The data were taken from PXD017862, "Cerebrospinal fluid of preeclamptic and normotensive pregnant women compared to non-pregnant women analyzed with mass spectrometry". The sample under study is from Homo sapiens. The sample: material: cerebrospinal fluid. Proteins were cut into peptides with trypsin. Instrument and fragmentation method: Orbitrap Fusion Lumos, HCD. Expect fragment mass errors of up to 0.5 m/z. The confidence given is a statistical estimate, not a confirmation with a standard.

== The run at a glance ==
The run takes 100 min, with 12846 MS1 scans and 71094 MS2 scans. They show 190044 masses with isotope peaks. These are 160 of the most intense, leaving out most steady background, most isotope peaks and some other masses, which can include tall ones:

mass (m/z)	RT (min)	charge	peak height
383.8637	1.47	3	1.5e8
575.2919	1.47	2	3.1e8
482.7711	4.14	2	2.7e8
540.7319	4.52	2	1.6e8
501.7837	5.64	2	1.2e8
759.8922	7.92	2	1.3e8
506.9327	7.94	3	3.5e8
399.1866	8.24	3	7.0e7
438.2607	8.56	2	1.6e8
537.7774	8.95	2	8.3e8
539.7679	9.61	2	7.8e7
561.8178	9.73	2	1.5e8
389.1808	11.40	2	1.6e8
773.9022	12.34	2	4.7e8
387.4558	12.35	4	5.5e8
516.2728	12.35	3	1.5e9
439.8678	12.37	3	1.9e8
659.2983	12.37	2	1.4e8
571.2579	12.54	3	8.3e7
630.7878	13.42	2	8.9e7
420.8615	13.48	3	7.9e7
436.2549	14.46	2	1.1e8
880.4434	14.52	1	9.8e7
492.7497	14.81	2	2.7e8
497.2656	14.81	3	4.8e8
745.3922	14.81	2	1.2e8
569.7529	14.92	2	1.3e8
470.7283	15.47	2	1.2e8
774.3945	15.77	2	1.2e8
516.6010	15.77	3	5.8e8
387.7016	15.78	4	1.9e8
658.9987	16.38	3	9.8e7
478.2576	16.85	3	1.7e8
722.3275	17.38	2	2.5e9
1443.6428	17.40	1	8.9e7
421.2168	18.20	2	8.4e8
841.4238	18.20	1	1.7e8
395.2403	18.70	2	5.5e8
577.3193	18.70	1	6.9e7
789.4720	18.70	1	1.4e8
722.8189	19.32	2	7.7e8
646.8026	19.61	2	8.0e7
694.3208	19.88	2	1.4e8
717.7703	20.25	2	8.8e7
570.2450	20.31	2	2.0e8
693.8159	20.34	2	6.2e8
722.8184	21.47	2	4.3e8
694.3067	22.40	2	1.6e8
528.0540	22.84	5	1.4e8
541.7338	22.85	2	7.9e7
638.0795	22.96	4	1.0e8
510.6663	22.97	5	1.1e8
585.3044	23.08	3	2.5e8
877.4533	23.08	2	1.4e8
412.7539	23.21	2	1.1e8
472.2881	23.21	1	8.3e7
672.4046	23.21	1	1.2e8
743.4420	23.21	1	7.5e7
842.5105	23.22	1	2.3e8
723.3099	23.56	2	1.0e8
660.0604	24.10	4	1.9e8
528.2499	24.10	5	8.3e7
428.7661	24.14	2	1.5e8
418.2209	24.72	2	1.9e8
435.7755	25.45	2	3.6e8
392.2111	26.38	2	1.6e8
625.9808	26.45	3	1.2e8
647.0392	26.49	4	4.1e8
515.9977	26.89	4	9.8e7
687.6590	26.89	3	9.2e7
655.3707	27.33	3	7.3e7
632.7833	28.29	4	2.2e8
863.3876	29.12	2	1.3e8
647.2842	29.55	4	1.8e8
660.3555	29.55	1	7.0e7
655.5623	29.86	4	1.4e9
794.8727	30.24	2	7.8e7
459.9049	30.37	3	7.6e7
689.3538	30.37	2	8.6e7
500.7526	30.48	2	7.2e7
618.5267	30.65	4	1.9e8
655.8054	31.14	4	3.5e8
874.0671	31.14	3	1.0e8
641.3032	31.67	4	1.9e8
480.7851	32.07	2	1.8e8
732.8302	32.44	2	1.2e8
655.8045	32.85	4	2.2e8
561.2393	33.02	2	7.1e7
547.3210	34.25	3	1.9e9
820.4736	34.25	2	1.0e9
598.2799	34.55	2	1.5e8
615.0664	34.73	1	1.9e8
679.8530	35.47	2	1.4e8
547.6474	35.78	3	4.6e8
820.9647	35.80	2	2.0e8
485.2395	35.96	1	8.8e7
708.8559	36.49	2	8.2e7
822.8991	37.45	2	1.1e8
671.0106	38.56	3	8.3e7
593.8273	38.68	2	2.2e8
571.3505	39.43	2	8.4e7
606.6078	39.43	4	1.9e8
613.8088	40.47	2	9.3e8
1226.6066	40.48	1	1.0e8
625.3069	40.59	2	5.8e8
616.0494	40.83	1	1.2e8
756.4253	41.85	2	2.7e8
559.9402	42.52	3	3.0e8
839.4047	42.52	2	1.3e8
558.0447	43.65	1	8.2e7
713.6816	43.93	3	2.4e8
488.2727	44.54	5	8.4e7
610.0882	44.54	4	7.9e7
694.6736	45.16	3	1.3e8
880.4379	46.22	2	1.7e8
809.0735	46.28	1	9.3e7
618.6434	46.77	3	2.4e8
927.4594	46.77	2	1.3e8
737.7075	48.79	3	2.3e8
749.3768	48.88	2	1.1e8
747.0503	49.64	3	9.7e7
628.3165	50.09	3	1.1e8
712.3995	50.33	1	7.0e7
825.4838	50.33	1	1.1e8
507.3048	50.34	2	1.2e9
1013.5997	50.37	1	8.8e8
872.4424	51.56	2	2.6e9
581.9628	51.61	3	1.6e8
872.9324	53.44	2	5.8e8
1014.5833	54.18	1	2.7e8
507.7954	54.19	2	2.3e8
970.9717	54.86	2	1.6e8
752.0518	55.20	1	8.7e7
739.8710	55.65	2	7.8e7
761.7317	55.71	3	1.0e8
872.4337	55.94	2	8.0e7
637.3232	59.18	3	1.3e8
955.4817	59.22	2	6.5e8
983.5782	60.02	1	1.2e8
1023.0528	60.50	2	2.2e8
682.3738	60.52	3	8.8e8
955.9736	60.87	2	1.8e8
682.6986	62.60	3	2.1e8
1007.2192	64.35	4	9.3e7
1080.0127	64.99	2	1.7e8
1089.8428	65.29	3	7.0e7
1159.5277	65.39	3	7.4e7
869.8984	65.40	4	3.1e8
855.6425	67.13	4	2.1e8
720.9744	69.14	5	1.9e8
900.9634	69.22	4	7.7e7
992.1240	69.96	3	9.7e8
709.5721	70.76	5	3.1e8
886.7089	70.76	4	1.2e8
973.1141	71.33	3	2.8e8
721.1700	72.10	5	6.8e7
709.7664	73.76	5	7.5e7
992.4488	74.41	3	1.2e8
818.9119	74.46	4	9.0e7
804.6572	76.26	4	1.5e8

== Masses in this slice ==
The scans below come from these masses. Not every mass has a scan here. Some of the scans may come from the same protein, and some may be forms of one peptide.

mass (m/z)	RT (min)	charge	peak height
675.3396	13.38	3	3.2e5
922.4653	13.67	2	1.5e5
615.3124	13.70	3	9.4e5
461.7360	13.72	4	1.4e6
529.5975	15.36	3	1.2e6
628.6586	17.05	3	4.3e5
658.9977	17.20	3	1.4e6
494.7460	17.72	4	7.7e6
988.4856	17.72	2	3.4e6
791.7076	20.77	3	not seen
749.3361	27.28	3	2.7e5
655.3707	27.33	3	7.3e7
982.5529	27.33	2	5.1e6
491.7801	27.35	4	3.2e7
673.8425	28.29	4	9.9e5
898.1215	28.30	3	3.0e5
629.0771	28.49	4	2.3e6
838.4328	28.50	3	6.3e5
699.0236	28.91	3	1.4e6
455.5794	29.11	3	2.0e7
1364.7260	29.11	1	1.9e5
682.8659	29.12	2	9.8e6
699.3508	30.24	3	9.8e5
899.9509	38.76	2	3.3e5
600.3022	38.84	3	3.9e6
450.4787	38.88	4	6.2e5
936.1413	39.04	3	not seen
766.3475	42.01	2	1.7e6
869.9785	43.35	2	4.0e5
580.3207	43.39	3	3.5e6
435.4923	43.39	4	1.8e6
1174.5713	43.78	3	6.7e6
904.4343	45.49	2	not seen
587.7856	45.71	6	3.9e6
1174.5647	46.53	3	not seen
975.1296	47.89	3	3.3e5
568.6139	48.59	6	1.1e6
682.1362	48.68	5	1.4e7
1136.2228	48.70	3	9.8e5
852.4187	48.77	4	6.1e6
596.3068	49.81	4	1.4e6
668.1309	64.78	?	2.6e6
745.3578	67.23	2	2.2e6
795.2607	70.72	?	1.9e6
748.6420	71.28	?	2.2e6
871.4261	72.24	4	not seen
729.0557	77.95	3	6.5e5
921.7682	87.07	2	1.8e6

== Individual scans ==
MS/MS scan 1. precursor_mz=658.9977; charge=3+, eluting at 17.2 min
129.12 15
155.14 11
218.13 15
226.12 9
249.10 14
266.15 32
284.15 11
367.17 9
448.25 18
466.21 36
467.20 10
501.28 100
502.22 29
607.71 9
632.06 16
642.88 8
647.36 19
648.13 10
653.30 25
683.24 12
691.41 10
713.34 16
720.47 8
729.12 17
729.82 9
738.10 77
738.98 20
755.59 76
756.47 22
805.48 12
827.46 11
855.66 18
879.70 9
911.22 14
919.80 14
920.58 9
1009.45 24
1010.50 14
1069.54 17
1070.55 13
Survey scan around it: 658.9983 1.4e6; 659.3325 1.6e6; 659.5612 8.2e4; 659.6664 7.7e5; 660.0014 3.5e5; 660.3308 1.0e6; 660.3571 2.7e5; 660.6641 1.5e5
Matched peaks:
129.12,y1-H2O
218.13,y2
249.10,b2-NH3
266.15,b2
367.17,b3
448.25,b4-H2O
466.21,b4
467.20,b4 M+1
501.28,y4
502.22,y4 M+1
632.06,b12(2+)
642.88,y12(2+)
653.30,precursor-H2O(3+)
691.41,b6
713.34,y6
738.10,b14(2+)
755.59,y14(2+)
827.46,y7
855.66,y16(2+)
879.70,b16(2+)
919.80,y17(2+)
1069.54,y10
1070.55,y10 M+1
Leading candidate: HQTVPQNTGGKNPDPWAK
Confidence: very strong

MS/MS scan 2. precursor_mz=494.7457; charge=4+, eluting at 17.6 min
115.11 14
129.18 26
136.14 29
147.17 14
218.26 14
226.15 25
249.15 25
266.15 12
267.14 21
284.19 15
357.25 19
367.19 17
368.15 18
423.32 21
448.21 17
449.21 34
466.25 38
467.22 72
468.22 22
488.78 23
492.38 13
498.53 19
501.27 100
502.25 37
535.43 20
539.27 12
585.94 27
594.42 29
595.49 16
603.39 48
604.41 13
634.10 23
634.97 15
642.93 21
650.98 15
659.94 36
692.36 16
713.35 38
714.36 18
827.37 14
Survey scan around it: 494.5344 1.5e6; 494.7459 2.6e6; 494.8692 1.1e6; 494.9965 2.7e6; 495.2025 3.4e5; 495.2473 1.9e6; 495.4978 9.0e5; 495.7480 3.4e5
Against scan 1, the neutral mass is about 0.98 Da heavier. Shared peaks include scan 1's b2, b3, b4, y2, y4, y6, y7 and y12(2+).
Matched peaks:
129.18,y1-H2O
147.17,y1
218.26,y2
249.15,b2-NH3
266.15,b2
357.25,y6(2+) or y10(3+)
367.19,b3
448.21,b4-H2O
449.21,b4-NH3
466.25,b4
501.27,y4
502.25,y4 M+1
535.43,y10(2+)
585.94,y11(2+)
642.93,y12(2+)
692.36,b6
713.35,y6
714.36,y6 M+1
827.37,y7
Leading candidate: HQTVPQ(+0.98)NTGGKNPDPWAK
Confidence: moderate
Alternative assignments: HQ(+0.98)TVPQNTGGKNPDPWAK (very weak); HQTVPQN(+0.98)TGGKNPDPWAK (very weak)

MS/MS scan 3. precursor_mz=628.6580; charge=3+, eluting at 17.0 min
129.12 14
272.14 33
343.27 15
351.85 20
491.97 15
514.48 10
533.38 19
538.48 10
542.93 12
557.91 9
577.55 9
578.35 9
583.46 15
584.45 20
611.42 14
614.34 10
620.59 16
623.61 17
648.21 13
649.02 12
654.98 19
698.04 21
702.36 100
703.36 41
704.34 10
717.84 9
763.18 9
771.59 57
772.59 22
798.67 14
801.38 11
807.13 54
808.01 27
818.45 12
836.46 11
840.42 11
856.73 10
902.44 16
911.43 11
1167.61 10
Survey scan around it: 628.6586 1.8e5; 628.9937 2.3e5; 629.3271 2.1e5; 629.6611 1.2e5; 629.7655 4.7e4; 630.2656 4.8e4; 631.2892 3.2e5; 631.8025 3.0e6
Matched peaks:
129.12,y1-H2O
272.14,b3
343.27,b4
351.85,y7(2+)
491.97,b9(2+)
533.38,b10-H2O(2+)
538.48,y15(3+)
584.45,y11(2+)
648.21,y12(2+)
698.04,y13(2+)
702.36,y7
703.36,y7 M+1
771.59,y14(2+)
801.38,y8
807.13,y15(2+)
836.46,b8-H2O
856.73,y16(2+)
902.44,y9
1167.61,y11
Leading candidate: GDVAFVKHQTVPQ(+0.98)NTGGK
Confidence: weak
Alternative assignments: GDVAFVKHQTVPQN(+0.98)TGGK (weak)

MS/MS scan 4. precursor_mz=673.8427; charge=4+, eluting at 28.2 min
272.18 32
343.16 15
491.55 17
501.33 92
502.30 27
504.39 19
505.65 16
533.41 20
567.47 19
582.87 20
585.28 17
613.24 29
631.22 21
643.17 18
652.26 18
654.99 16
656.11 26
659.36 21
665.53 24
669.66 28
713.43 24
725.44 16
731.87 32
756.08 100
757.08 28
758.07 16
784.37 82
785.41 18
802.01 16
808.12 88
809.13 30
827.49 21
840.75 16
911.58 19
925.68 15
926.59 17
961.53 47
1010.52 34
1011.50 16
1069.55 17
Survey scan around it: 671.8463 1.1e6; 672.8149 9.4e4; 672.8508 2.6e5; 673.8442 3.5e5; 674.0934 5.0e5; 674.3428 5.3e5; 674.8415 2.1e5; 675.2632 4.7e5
Compared with scan 1, the neutral mass is about 717.37 Da heavier. The peaks in common include scan 1's y4, y6, y7, y10, y12(2+) and y14(2+).
Matched peaks:
272.18,b3
343.16,b4
501.33,y4
502.30,y4 M+1
504.39,y14(3+)
643.17,y12(2+)
669.66,precursor-H2O(4+)
713.43,y6
756.08,y14(2+)
784.37,y21(3+)
808.12,y22(3+)
827.49,y7
1069.55,y10
Leading candidate: GDVAFVKHQTVPQ(+0.98)NTGGKNPDPWAK
Confidence: weak
Alternative assignments: GDVAFVKHQTVPQN(+0.98)TGGKNPDPWAK (very weak)

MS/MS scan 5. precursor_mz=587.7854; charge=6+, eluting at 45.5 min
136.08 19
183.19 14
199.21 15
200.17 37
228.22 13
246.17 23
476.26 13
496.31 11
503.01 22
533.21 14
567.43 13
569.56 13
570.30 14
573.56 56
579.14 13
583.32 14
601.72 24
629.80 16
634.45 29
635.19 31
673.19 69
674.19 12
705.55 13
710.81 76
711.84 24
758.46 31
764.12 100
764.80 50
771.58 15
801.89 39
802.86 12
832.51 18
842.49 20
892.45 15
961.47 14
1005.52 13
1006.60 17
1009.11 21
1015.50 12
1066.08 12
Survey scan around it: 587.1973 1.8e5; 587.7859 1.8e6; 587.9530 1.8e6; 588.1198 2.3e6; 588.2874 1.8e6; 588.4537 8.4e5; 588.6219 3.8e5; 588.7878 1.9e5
Matched peaks:
136.08,imm. Y
200.17,a2
228.22,b2
246.17,y2
496.31,y4
673.19,y17(3+)
710.81,y18(3+)
764.12,y19(3+)
771.58,y6
801.89,y20(3+)
842.49,y7
1005.52,y8
1006.60,b8
1009.11,y17(2+)
Leading candidate: NLNEKDYELLC(+57.02)LDGTRKPVEEYAN(+0.98)C(+57.02)HLAR
Confidence: strong

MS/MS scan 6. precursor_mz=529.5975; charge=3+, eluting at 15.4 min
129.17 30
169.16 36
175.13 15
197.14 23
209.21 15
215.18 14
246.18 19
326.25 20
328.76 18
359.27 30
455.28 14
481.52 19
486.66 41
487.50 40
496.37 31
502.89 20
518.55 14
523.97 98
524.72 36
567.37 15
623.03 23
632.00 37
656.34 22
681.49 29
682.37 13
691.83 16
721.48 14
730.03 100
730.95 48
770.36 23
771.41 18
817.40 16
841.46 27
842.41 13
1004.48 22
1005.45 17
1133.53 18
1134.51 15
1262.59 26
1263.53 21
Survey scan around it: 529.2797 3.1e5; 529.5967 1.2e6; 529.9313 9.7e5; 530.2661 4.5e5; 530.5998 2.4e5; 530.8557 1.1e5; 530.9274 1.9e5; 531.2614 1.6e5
Matched peaks:
175.13,y1
209.21,b2-NH3
246.18,y2
328.76,y5(2+)
359.27,y3
496.37,y4
502.89,y8(2+)
523.97,precursor-H2O(3+)
567.37,y9(2+)
623.03,y10-H2O(2+)
632.00,y10(2+)
656.34,y5
681.49,y11(2+)
730.03,y12(2+)
770.36,y6
817.40,b7
841.46,y7
842.41,y7 M+1
1004.48,y8
1005.45,y8 M+1
1133.53,y9
1134.51,y9 M+1
1262.59,y10
1263.53,y10 M+1
Leading candidate: KPVEEYANC(+57.02)HLAR
Confidence: very strong

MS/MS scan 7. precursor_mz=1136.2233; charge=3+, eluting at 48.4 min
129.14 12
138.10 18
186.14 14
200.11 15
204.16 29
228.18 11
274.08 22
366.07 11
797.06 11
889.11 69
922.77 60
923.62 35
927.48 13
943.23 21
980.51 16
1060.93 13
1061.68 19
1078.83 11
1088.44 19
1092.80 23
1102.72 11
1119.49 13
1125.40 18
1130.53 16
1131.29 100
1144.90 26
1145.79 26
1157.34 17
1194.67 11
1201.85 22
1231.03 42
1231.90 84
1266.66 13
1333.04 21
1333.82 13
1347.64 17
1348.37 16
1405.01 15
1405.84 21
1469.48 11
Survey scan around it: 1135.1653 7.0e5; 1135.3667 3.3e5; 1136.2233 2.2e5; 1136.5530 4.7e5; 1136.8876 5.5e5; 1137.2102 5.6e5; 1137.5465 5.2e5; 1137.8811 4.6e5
Matched peaks:
200.11,a2
228.18,b2
922.77,y16(2+)
1060.93,y27(3+)
1088.44,y19(2+)
1119.49,b9
1130.53,precursor-H2O(3+)
1144.90,y20(2+)
1157.34,b20-H2O(2+)
1231.03,b21(2+)
1347.64,b23(2+) or y23(2+)
1405.01,y24(2+) or b24(2+)
Leading candidate: NLNEKDYELLCLDGTRKPVEEYANCHLAR
Confidence: strong

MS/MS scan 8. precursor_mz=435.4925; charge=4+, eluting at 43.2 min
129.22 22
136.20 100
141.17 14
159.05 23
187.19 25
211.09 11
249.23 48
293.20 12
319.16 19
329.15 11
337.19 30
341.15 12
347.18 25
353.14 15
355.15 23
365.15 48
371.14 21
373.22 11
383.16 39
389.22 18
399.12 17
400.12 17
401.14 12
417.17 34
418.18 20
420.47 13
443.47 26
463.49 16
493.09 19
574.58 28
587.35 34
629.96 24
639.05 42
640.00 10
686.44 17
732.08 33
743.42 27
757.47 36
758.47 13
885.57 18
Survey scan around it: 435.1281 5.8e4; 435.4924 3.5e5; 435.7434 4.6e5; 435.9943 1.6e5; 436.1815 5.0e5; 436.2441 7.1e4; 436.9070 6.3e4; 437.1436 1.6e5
Matched peaks:
136.20,imm. Y
249.23,a2
329.15,y9(3+)
443.47,y8(2+)
493.09,y9(2+)
574.58,y10(2+)
587.35,y5
639.05,y11(2+)
686.44,y6
732.08,y13(2+)
757.47,y7
758.47,y7 M+1
885.57,y8
Leading candidate: YLGEEYVKAVGNLRK
Confidence: very strong

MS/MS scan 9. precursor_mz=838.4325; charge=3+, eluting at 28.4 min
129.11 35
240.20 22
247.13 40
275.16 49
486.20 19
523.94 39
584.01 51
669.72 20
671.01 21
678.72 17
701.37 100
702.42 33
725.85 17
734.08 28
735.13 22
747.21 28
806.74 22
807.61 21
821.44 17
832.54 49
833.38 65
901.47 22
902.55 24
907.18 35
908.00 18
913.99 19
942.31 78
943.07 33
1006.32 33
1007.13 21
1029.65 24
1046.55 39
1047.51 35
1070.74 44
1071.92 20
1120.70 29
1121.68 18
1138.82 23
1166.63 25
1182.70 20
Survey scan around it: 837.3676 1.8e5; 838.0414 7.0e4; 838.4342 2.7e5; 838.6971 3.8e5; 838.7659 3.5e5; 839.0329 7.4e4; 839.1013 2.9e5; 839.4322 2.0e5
Matched peaks: none made
Leading candidate: unassigned

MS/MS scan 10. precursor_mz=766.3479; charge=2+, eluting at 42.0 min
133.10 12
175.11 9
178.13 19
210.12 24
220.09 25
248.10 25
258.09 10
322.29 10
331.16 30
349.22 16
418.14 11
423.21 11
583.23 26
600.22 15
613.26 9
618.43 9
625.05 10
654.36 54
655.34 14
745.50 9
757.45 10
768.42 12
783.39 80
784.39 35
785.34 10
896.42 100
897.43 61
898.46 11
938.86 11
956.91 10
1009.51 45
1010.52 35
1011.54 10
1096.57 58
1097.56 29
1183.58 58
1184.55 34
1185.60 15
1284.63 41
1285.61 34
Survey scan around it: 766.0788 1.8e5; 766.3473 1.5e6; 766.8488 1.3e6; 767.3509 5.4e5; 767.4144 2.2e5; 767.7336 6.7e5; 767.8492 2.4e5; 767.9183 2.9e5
Matched peaks:
133.10,a1
175.11,y1
220.09,a2
248.10,b2
322.29,y2
331.16,b3-H2O
349.22,b3
418.14,b4-H2O
423.21,y3
583.23,y4
654.36,y5
655.34,y5 M+1
757.45,precursor-H2O(2+)
783.39,y6
784.39,y6 M+1
896.42,y7
897.43,y7 M+1
1009.51,y8
1010.52,y8 M+1
1096.57,y9
1097.56,y9 M+1
1183.58,y10
1184.55,y10 M+1
1284.63,y11
1285.61,y11 M+1
Leading candidate: C(+57.02)STSSLLEAC(+57.02)TFR
Confidence: very strong

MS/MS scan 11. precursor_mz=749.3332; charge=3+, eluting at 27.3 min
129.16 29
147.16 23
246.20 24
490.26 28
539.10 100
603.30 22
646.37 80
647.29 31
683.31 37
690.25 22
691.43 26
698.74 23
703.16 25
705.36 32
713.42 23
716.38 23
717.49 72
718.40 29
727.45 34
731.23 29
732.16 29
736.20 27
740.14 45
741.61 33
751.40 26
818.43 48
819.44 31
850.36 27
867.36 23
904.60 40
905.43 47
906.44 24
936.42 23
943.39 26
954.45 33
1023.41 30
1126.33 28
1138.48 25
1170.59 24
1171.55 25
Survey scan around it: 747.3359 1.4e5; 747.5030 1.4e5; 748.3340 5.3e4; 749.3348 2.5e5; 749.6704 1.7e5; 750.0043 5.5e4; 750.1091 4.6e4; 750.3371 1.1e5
Matched peaks:
129.16,y1-H2O
147.16,y1
246.20,y2
490.26,y4
539.10,y10(2+)
603.30,y11(2+)
646.37,y6
647.29,y6 M+1
690.25,y13(2+)
717.49,y7
718.40,y7 M+1
818.43,y8
819.44,y8 M+1
850.36,b8-NH3
867.36,b8
936.42,b9-H2O
943.39,b18(2+)
954.45,b9
1023.41,b10-H2O
1170.59,b11
Leading candidate: SEHPESSLSSEEETAGVEN(+0.98)VK
Confidence: very strong

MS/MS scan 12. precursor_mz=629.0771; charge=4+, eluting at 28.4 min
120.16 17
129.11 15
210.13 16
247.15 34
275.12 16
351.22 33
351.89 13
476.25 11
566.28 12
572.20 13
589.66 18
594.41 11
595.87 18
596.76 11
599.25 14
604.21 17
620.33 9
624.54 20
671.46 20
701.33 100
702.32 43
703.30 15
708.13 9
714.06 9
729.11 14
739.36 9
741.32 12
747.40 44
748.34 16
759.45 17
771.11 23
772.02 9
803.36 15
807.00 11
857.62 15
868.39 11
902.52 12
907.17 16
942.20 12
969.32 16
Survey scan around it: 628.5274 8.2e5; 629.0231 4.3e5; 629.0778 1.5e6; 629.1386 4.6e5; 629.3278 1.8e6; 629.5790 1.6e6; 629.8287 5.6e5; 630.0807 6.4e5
Matched peaks: none made
Leading candidate: no peptide assigned

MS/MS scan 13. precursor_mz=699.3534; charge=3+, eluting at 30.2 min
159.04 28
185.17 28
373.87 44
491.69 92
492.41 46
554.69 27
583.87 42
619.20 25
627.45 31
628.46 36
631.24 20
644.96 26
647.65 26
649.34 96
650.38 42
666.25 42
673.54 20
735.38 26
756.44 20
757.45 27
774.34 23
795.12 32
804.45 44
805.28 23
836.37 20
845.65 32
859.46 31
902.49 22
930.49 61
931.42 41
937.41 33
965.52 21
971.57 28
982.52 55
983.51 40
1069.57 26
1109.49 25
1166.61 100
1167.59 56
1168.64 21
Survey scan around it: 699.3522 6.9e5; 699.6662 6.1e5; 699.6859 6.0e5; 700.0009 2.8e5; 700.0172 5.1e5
Matched peaks:
373.87,b7(2+)
491.69,y9(2+)
583.87,y11(2+)
619.20,y12(2+)
627.45,y6
631.24,b6-H2O
649.34,b6
650.38,b6 M+1
735.38,b14(2+)
756.44,y7
859.46,b8
902.49,a9
930.49,b9 or y18(2+)
965.52,y9-NH3
982.52,y9
983.51,y9 M+1
1069.57,y10
1166.61,y11
1167.59,y11 M+1
Leading candidate: HVEPGEPLAPSPQ(+0.98)EPQAVGR
Confidence: weak
Alternative assignments: HVEPGEPLAPSPQEPQ(+0.98)AVGR (weak)

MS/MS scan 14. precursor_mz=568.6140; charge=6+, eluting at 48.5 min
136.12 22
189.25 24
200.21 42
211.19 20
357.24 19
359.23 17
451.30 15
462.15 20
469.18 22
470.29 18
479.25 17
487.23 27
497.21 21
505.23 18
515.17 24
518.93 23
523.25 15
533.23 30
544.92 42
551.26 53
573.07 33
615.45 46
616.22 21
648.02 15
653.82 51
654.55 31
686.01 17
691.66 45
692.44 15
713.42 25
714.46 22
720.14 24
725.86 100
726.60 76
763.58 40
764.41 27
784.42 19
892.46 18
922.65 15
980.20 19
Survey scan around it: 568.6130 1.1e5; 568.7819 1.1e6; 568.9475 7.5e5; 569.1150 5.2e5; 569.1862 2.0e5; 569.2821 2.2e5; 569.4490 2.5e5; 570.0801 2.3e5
Matched peaks:
136.12,imm. Y
200.21,a2
211.19,b2-NH3
357.24,y6(2+)
359.23,y3
479.25,y4-NH3
615.45,y16(3+)
653.82,y17(3+)
691.66,y18(3+)
713.42,y6
725.86,y19(3+)
763.58,y20(3+)
784.42,y7
922.65,y16(2+)
980.20,y17(2+)
Leading candidate: NLNEKDYELLCLDGTRKPVEEYANCHLAR
Confidence: strong

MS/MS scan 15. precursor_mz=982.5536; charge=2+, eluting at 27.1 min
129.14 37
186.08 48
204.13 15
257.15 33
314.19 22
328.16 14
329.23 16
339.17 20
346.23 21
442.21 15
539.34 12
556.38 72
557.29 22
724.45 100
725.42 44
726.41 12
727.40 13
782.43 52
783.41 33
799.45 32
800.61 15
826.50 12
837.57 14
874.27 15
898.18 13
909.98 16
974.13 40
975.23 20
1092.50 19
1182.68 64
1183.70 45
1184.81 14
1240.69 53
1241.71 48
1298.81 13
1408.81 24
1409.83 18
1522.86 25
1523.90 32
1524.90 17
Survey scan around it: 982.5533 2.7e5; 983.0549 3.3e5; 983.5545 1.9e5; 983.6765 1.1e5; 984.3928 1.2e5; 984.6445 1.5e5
Matched peaks:
129.14,y1-H2O
186.08,b2
257.15,b3
314.19,b4
328.16,y3-H2O
329.23,y3-NH3
346.23,y3
442.21,b5
539.34,b6
556.38,y5
557.29,y5 M+1
724.45,y7
725.42,y7 M+1
782.43,b8
783.41,b8 M+1
837.57,y8
874.27,b17(2+)
909.98,b18(2+)
1182.68,y11
1183.70,y11 M+1
1240.69,b12
1241.71,b12 M+1
1408.81,b14
1409.83,b14 M+1
1522.86,y14
Leading candidate: ANAGKPKDPTFIPAPIQAK
Confidence: very strong

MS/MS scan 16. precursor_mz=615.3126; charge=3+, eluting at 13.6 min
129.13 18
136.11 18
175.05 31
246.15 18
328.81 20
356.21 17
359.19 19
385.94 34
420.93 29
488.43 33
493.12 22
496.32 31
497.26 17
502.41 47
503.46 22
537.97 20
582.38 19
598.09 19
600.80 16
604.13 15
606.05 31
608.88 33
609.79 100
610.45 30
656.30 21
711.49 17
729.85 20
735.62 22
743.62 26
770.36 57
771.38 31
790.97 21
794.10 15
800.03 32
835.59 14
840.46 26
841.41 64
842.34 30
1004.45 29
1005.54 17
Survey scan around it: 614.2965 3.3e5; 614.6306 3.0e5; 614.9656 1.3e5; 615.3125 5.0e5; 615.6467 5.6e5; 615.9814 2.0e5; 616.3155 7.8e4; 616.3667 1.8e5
Compared with scan 6, this peptide measures about 257.15 Da heavier. The peaks in common include scan 6's y3, y4, y5, y5(2+), y6, y7, y8 and y12(2+).
Matched peaks:
136.11,imm. Y
175.05,y1
246.15,y2
328.81,y5(2+)
356.21,b6(2+)
359.19,y3
385.94,y6(2+)
420.93,b7(2+)
496.32,y4
502.41,b8(2+)
537.97,b9(2+)
582.38,b5
656.30,y5
711.49,b6
729.85,y12(2+)
743.62,b12(2+)
770.36,y6
771.38,y6 M+1
790.97,b13-H2O(2+)
794.10,y13(2+)
800.03,b13(2+)
835.59,b14(2+)
840.46,b7
841.41,y7
842.34,y7 M+1
1004.45,y8
1005.54,y8 M+1
Leading candidate: TRKPVEEYANC(+57.02)HLAR
Confidence: very strong

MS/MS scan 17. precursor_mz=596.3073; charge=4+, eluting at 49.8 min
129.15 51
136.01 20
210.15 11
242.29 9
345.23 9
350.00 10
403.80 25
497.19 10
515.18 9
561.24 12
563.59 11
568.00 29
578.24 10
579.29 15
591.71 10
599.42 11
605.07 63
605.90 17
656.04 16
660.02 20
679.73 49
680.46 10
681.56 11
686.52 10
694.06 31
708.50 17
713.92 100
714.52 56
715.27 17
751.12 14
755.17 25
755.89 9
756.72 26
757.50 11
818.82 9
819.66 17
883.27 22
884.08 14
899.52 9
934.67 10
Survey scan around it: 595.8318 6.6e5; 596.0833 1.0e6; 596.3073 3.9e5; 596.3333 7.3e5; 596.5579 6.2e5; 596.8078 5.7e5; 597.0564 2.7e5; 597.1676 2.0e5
Matched peaks:
136.01,imm. Y
242.29,b2
403.80,y10(3+)
515.18,b4
599.42,y4
605.07,y10(2+)
656.04,b11-H2O(2+)
680.46,y5-H2O
686.52,y11(2+)
714.52,y17(3+)
934.67,y15(2+)
Leading candidate: LKC(+57.02)LAYDFYPGKIDVHWTR
Confidence: strong

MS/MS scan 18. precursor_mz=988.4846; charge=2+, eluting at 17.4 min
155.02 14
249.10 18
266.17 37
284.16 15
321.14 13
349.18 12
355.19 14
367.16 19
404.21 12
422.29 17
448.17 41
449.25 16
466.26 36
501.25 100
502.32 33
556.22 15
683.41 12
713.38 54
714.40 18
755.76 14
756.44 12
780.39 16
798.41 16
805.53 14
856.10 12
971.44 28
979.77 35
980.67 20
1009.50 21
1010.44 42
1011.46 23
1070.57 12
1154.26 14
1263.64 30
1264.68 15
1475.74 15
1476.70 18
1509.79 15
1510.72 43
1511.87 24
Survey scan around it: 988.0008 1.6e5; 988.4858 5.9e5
Compared with scan 1, the neutral mass is about 0.98 Da heavier. Shared peaks include scan 1's b2, b3, b4, y4, y6, y14(2+) and y16(2+).
Matched peaks:
249.10,b2-NH3
266.17,b2
349.18,b3-H2O
367.16,b3
404.21,y3
448.17,b4-H2O
466.26,b4
501.25,y4
502.32,y4 M+1
713.38,y6
714.40,y6 M+1
755.76,y14(2+)
805.53,b7 or y15(2+)
856.10,y16(2+)
979.77,precursor-H2O(2+)
1070.57,y10
1263.64,b12
1264.68,b12 M+1
1475.74,b14
1510.72,y14
1511.87,y14 M+1
Leading candidate: HQTVPQNTGGKN(+0.98)PDPWAK
Confidence: moderate

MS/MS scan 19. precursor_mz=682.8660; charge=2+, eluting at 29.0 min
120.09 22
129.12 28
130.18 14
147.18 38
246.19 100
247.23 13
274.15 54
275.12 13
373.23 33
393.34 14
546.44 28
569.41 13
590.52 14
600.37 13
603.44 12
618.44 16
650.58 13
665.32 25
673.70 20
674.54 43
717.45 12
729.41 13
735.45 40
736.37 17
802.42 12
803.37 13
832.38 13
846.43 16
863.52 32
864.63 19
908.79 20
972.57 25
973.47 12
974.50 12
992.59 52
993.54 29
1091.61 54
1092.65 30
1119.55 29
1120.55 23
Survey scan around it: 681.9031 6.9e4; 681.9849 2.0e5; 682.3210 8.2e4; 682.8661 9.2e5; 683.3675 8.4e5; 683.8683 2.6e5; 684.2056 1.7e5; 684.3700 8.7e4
Matched peaks:
120.09,imm. F
129.12,y1-H2O
147.18,y1
246.19,y2 or a2
274.15,b2
373.23,b3
393.34,y3
546.44,y10(2+) or y5-NH3
673.70,precursor-H2O(2+)
717.45,y7-H2O
735.45,y7
736.37,y7 M+1
802.42,b7
846.43,y8-NH3
863.52,y8
864.63,y8 M+1
972.57,b9
973.47,b9 M+1
992.59,y9
993.54,y9 M+1
1091.61,y10
1092.65,y10 M+1
1119.55,b10
1120.55,b10 M+1
Leading candidate: C(+57.02)LVEKGDVAFVK
Confidence: very strong

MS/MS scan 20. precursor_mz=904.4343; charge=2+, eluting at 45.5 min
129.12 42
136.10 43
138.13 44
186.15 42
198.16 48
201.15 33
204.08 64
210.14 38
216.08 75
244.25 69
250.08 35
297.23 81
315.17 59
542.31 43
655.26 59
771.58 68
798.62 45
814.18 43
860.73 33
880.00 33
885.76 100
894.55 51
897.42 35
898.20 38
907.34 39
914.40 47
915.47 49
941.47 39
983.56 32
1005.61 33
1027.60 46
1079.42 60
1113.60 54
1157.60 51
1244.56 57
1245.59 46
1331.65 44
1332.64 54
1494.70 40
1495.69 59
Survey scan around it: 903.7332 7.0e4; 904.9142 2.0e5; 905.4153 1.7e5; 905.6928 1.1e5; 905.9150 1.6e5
Matched peaks: none made
Leading candidate: unidentified

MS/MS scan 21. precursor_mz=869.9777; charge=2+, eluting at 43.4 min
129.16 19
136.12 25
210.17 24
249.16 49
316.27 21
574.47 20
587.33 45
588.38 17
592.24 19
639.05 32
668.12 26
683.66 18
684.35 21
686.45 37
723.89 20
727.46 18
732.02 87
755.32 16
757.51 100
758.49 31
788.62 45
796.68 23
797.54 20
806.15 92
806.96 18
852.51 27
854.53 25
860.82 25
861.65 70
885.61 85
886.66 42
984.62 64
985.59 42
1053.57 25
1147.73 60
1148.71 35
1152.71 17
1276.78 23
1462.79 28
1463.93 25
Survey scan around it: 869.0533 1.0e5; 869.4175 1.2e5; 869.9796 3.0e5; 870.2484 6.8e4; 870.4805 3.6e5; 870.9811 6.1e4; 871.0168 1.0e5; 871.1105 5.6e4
The same neutral mass as scan 8, in a different charge state and at about the same time. Recurring here: that scan's y5, y6, y7, y8, y10(2+), y11(2+) and y13(2+).
Matched peaks:
129.16,y1-H2O
249.16,a2
316.27,b3-H2O
574.47,y10(2+)
587.33,y5
588.38,y5 M+1
592.24,b5
639.05,y11(2+)
686.45,y6
727.46,a6
732.02,y13(2+)
755.32,b6
757.51,y7
758.49,y7 M+1
788.62,y14(2+)
854.53,b7
860.82,precursor-H2O(2+)
885.61,y8
886.66,y8 M+1
984.62,y9
985.59,y9 M+1
1053.57,b9
1147.73,y10
1148.71,y10 M+1
1152.71,b10
1276.78,y11
1462.79,y13
1463.93,y13 M+1
Leading candidate: YLGEEYVKAVGNLRK
Confidence: very strong

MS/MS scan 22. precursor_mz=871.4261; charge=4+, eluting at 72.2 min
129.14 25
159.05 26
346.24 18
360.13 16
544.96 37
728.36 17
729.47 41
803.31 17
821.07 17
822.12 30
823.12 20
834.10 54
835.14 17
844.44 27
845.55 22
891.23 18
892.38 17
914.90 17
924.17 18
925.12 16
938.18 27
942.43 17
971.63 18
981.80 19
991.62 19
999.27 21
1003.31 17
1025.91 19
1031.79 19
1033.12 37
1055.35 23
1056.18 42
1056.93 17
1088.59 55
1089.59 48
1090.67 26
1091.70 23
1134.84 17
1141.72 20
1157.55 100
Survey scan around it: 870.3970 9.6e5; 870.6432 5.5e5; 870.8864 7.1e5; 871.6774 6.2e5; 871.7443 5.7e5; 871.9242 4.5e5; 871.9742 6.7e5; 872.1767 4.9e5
Matched peaks:
129.14,y1-H2O
159.05,imm. W
544.96,y10(2+)
729.47,y7
844.44,y8
914.90,b14(2+)
971.63,b15(2+)
991.62,y9
1055.35,b17(2+)
1088.59,y10
Leading candidate: YYYDGKDYIEFNKEIPAWVPFDPAAQ(+0.98)ITK
Confidence: moderate

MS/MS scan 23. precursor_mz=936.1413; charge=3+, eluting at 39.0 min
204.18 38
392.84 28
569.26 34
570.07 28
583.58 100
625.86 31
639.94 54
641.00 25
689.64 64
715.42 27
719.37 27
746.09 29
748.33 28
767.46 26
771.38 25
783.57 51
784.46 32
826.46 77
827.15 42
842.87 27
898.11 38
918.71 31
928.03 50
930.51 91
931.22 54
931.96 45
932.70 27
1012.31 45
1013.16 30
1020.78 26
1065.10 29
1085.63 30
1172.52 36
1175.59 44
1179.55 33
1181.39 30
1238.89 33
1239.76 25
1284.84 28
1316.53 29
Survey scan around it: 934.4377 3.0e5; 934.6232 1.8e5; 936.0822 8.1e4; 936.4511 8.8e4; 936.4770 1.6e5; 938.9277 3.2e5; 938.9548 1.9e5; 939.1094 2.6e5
Matched peaks:
392.84,b6(2+)
583.58,b9(2+)
639.94,b10(2+)
689.64,b11(2+)
715.42,y12(2+)
746.09,b12(2+)
748.33,y6
767.46,b6-NH3
783.57,b19(3+)
826.46,b20(3+)
898.11,y22(3+)
930.51,precursor-H2O(3+)
1012.31,y17(2+)
1179.55,y10
1238.89,b20(2+)
1316.53,y11
Leading candidate: DRVYIHPFHLVIHNESTC(+57.02)EQLAK
Confidence: strong

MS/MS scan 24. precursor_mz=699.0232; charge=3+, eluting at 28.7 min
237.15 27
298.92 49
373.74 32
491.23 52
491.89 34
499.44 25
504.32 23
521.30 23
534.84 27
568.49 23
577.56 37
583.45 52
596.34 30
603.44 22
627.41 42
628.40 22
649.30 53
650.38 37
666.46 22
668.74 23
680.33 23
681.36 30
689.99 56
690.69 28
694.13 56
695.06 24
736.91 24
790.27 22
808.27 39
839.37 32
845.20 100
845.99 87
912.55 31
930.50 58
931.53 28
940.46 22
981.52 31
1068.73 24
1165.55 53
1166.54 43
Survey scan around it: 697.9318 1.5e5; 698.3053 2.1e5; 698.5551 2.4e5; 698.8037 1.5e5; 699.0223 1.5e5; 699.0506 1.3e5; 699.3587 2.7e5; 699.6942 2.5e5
Matched peaks:
237.15,b2
373.74,b7(2+)
491.23,y9(2+)
534.84,y10(2+)
583.45,y11(2+)
627.41,y6
628.40,y6 M+1
649.30,b6
666.46,y13-H2O(2+)
930.50,b9
931.53,b9 M+1
981.52,y9
1165.55,y11
1166.54,y11 M+1
Leading candidate: HVEPGEPLAPSPQEPQAVGR
Confidence: strong

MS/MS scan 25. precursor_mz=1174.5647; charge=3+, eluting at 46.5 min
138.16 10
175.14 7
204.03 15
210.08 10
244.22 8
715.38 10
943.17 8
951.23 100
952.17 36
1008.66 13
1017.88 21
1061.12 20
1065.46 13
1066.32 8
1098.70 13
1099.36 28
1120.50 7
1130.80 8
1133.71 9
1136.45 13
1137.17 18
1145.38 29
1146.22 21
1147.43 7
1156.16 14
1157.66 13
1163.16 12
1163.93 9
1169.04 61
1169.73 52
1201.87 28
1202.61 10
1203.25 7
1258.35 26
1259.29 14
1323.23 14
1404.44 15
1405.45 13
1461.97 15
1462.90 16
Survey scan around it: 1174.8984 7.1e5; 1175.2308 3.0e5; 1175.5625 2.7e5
Matched peaks:
175.14,y1
210.08,b2-H2O
715.38,b6
951.23,y16(2+)
1008.66,y17(2+)
1017.88,y25(3+)
1065.46,y18(2+)
1120.50,b9
1133.71,y9
1145.38,y19(2+)
1201.87,y20(2+)
1258.35,y21(2+)
1404.44,y23(2+)
1461.97,y24(2+)
Leading candidate: NLN(+0.98)EKDYELLC(+57.02)LDGTRKPVEEYANC(+57.02)HLAR
Confidence: weak
Alternative assignments: N(+0.98)LNEKDYELLC(+57.02)LDGTRKPVEEYANC(+57.02)HLAR (very weak)

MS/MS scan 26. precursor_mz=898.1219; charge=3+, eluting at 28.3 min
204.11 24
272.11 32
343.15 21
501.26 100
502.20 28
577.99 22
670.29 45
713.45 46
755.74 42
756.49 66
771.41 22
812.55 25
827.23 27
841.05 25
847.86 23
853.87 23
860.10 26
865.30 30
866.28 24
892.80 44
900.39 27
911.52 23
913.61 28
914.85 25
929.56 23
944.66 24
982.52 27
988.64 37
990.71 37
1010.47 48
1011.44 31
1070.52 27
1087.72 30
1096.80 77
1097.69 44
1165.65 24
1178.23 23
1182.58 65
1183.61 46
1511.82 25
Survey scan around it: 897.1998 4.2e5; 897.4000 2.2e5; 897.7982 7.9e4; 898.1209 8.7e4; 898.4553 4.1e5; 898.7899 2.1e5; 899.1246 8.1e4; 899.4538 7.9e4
Matched peaks:
272.11,b3
343.15,b4
501.26,y4
502.20,y4 M+1
713.45,y6
755.74,y14(2+)
812.55,b15(2+)
841.05,b16(2+) or y23(3+)
982.52,b9
988.64,y18(2+)
990.71,b19(2+)
1087.72,b21-H2O(2+)
1096.80,b21(2+)
1165.65,b11-NH3
1182.58,b11
1183.61,b11 M+1
Leading candidate: GDVAFVKHQTVPQ(+0.98)NTGGKNPDPWAK
Confidence: very weak
Alternative assignments: GDVAFVKHQTVPQN(+0.98)TGGKNPDPWAK (very weak); GDVAFVKHQ(+0.98)TVPQNTGGKNPDPWAK (very weak); GDVAFVKHQTVPQNTGGKN(+0.98)PDPWAK (very weak)

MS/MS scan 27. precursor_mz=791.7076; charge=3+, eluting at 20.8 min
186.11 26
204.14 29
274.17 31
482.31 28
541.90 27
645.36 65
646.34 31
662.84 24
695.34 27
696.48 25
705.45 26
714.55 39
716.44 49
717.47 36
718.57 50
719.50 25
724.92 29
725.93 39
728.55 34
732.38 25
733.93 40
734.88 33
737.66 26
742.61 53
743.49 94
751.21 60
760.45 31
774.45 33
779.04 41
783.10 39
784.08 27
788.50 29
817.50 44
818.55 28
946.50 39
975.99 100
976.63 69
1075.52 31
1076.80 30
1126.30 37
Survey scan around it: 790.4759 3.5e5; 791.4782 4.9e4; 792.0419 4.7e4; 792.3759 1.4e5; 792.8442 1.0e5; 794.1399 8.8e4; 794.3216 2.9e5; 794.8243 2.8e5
Matched peaks:
482.31,b4
541.90,b10(2+)
645.36,y6
705.45,b13-H2O(2+)
714.55,b13(2+)
716.44,y7
779.04,b14(2+)
817.50,y8
818.55,y8 M+1
946.50,y9
1075.52,y10
Leading candidate: KSEHPESSLSSEEETAGVENVK
Confidence: strong

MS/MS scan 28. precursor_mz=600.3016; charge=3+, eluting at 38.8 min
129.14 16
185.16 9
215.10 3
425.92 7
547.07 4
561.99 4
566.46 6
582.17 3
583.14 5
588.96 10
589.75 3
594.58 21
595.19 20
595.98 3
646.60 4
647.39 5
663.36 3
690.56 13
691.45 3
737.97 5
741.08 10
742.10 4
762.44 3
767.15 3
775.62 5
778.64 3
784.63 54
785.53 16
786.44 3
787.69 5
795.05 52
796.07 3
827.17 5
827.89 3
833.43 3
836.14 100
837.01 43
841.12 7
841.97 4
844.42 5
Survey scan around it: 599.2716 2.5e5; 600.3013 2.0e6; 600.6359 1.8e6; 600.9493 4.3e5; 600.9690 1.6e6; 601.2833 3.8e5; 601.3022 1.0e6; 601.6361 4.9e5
Matched peaks:
547.07,y9(2+)
690.56,y12(2+)
741.08,y13(2+)
762.44,y6-NH3
784.63,y14(2+)
836.14,y15(2+)
Leading candidate: KCSTSSLLEACTFRRP
Confidence: very strong

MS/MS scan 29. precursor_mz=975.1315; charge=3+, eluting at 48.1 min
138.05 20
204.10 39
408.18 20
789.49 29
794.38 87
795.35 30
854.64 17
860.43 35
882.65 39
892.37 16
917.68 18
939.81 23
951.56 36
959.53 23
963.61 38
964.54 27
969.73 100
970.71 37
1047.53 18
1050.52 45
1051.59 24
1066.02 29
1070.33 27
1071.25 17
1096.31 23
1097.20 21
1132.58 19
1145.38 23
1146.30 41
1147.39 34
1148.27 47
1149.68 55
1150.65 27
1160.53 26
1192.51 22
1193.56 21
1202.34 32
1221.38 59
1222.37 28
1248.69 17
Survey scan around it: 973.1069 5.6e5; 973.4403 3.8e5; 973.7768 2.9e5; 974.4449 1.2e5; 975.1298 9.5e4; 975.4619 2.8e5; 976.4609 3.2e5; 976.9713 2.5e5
Matched peaks: none made
Leading candidate: unknown

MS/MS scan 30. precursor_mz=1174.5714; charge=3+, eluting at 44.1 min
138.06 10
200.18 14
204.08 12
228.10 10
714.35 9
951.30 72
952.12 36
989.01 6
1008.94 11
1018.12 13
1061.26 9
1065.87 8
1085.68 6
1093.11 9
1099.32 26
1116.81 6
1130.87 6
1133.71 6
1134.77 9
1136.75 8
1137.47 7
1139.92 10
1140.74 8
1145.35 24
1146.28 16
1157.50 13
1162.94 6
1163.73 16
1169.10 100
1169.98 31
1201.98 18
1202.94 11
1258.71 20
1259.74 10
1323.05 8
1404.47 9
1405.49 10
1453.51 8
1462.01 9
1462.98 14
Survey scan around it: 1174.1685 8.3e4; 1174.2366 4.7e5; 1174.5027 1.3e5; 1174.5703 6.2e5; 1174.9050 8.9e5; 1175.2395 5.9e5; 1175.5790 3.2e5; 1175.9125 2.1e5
Matched peaks:
200.18,a2
228.10,b2
714.35,b6
951.30,y16(2+)
1008.94,y17(2+)
1018.12,y25(3+)
1061.26,y26(3+)
1065.87,y18(2+)
1093.11,b27(3+) or y27-H2O(3+)
1116.81,b28(3+)
1134.77,y9
1136.75,y28(3+) or y19-H2O(2+)
1145.35,y19(2+)
1201.98,y20(2+)
1258.71,y21(2+)
1323.05,y22(2+)
1404.47,y23(2+)
1462.01,y24(2+)
Leading candidate: NLNEKDYELLC(+57.02)LDGTRKPVEEYAN(+0.98)C(+57.02)HLAR
Confidence: very weak
Alternative assignments: NLNEKDYELLC(+57.02)LDGTRKPVEEYANC(+57.02)HLAR isolated at M+1 (very weak)

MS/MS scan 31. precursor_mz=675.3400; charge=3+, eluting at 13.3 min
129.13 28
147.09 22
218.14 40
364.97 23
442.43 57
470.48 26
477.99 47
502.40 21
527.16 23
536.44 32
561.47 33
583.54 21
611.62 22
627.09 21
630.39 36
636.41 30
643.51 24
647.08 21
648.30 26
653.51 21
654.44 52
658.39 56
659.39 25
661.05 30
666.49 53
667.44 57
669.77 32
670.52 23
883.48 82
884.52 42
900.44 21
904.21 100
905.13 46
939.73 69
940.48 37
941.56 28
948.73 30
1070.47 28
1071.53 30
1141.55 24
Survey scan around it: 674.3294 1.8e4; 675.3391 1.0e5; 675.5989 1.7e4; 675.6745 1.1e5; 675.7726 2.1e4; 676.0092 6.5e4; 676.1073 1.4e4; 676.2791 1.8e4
Matched peaks:
129.13,y1-H2O
147.09,y1
218.14,y2
442.43,y8(2+)
477.99,y9(2+)
527.16,b9-H2O(2+) or b9-NH3(2+)
583.54,b5
627.09,b17(3+)
669.77,precursor-H2O(3+)
883.48,y8
884.52,y8 M+1
904.21,b16(2+)
939.73,b17(2+)
1070.47,b9
1141.55,b10
Leading candidate: SPLRQ(+0.98)ETQEAPGPREEAK
Confidence: weak
Alternative assignments: SPLRQETQ(+0.98)EAPGPREEAK (very weak)

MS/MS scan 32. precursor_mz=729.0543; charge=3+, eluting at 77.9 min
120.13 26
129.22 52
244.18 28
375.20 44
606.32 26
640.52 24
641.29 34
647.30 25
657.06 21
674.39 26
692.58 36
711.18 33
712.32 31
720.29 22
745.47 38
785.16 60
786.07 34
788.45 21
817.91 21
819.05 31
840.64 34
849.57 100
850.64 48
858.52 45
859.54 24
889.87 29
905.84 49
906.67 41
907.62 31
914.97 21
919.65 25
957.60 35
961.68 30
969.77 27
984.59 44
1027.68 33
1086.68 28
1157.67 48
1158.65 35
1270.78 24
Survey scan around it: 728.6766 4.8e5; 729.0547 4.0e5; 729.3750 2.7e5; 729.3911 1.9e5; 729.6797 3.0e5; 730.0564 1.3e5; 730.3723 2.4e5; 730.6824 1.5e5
Matched peaks:
375.20,b3
647.30,y17(3+)
674.39,y5
692.58,y12(2+)
745.47,y6
785.16,y14(2+)
849.57,y15(2+)
858.52,y7
859.54,y7 M+1
905.84,y16(2+)
957.60,y8
1027.68,y18(2+)
1086.68,y9
1157.67,y10
1158.65,y10 M+1
1270.78,y11
Leading candidate: MDQLEGQLLAQ(+0.98)VLALEKER
Confidence: very strong

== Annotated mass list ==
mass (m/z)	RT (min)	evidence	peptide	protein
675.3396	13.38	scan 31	SPLRQ(+0.98)ETQEAPGPREEAK (site uncertain)	CGREF1
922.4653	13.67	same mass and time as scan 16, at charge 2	TRKPVEEYANC(+57.02)HLAR	TF
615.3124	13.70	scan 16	TRKPVEEYANC(+57.02)HLAR	TF
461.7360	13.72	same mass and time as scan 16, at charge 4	TRKPVEEYANC(+57.02)HLAR	TF
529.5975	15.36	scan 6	KPVEEYANC(+57.02)HLAR	TF
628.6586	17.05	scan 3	GDVAFVKHQTVPQ(+0.98)NTGGK (site uncertain)	TF
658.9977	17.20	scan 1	HQTVPQNTGGKNPDPWAK	TF
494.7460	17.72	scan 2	HQTVPQ(+0.98)NTGGKNPDPWAK (site uncertain)	TF
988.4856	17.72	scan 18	HQTVPQNTGGKN(+0.98)PDPWAK (uncertain)	TF, if the peptide is right
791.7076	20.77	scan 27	KSEHPESSLSSEEETAGVENVK	PTPRN2
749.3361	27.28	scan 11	SEHPESSLSSEEETAGVEN(+0.98)VK	PTPRN2
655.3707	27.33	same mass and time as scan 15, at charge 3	ANAGKPKDPTFIPAPIQAK	AGT
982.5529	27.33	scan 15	ANAGKPKDPTFIPAPIQAK	AGT
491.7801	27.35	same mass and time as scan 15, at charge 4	ANAGKPKDPTFIPAPIQAK	AGT
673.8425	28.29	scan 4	GDVAFVKHQTVPQ(+0.98)NTGGKNPDPWAK (site uncertain)	TF
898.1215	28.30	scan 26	GDVAFVKHQTVPQ(+0.98)NTGGKNPDPWAK (only a guess)	TF, if the peptide is right
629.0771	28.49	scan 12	no label	-
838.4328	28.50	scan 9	no label	-
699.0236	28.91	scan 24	HVEPGEPLAPSPQEPQAVGR	CGREF1
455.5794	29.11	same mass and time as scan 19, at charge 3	C(+57.02)LVEKGDVAFVK	TF
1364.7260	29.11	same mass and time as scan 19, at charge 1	C(+57.02)LVEKGDVAFVK	TF
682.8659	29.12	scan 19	C(+57.02)LVEKGDVAFVK	TF
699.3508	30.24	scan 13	HVEPGEPLAPSPQ(+0.98)EPQAVGR (site uncertain)	CGREF1
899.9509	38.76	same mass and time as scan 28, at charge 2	KCSTSSLLEACTFRRP	TF
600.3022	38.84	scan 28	KCSTSSLLEACTFRRP	TF
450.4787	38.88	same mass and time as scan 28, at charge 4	KCSTSSLLEACTFRRP	TF
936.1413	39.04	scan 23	DRVYIHPFHLVIHNESTC(+57.02)EQLAK	AGT
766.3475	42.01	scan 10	C(+57.02)STSSLLEAC(+57.02)TFR	TF
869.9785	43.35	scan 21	YLGEEYVKAVGNLRK	TF
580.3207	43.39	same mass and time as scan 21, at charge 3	YLGEEYVKAVGNLRK	TF
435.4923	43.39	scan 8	YLGEEYVKAVGNLRK	TF
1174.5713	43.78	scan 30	NLNEKDYELLC(+57.02)LDGTRKPVEEYAN(+0.98)C(+57.02)HLAR (only a guess)	TF, if the peptide is right
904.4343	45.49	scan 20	no label	-
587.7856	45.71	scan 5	NLNEKDYELLC(+57.02)LDGTRKPVEEYAN(+0.98)C(+57.02)HLAR	TF
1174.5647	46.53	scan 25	NLN(+0.98)EKDYELLC(+57.02)LDGTRKPVEEYANC(+57.02)HLAR (only a guess)	TF, if the peptide is right
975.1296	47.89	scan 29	no label	-
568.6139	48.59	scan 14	NLNEKDYELLCLDGTRKPVEEYANCHLAR	TF
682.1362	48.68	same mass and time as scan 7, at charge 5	NLNEKDYELLCLDGTRKPVEEYANCHLAR	TF
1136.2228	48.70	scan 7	NLNEKDYELLCLDGTRKPVEEYANCHLAR	TF
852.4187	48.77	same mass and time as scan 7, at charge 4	NLNEKDYELLCLDGTRKPVEEYANCHLAR	TF
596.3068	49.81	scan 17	LKC(+57.02)LAYDFYPGKIDVHWTR	AZGP1
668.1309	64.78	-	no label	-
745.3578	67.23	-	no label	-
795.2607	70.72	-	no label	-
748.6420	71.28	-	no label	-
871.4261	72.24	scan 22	YYYDGKDYIEFNKEIPAWVPFDPAAQ(+0.98)ITK (uncertain)	AZGP1, if the peptide is right
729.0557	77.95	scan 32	MDQLEGQLLAQ(+0.98)VLALEKER	NPTXR
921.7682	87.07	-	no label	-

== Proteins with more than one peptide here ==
- Scans 1, 2, 3, 4, 5, 6, 7, 8, 10, 14, 16, 19, 21 and 28: 10 peptides of Serotransferrin (TF, P02787). These scans cover residues 542-600 and 669-698 of its 698 residues. Scans 18, 25, 26 and 30 may belong here too.
- Scans 11 and 27: 2 peptides of Receptor-type tyrosine-protein phosphatase N2 (PTPRN2, Q92932). These scans cover residues 427-448 of its 1015 residues.
- Scans 13, 24 and 31: 2 peptides of Cell growth regulator with EF hand domain protein 1 (CGREF1, Q99674). These scans cover residues 149-168 and 175-192 of its 318 residues.
- Scans 15 and 23: 2 peptides of Angiotensinogen (AGT, P01019). These scans cover residues 25-66 of its 476 residues.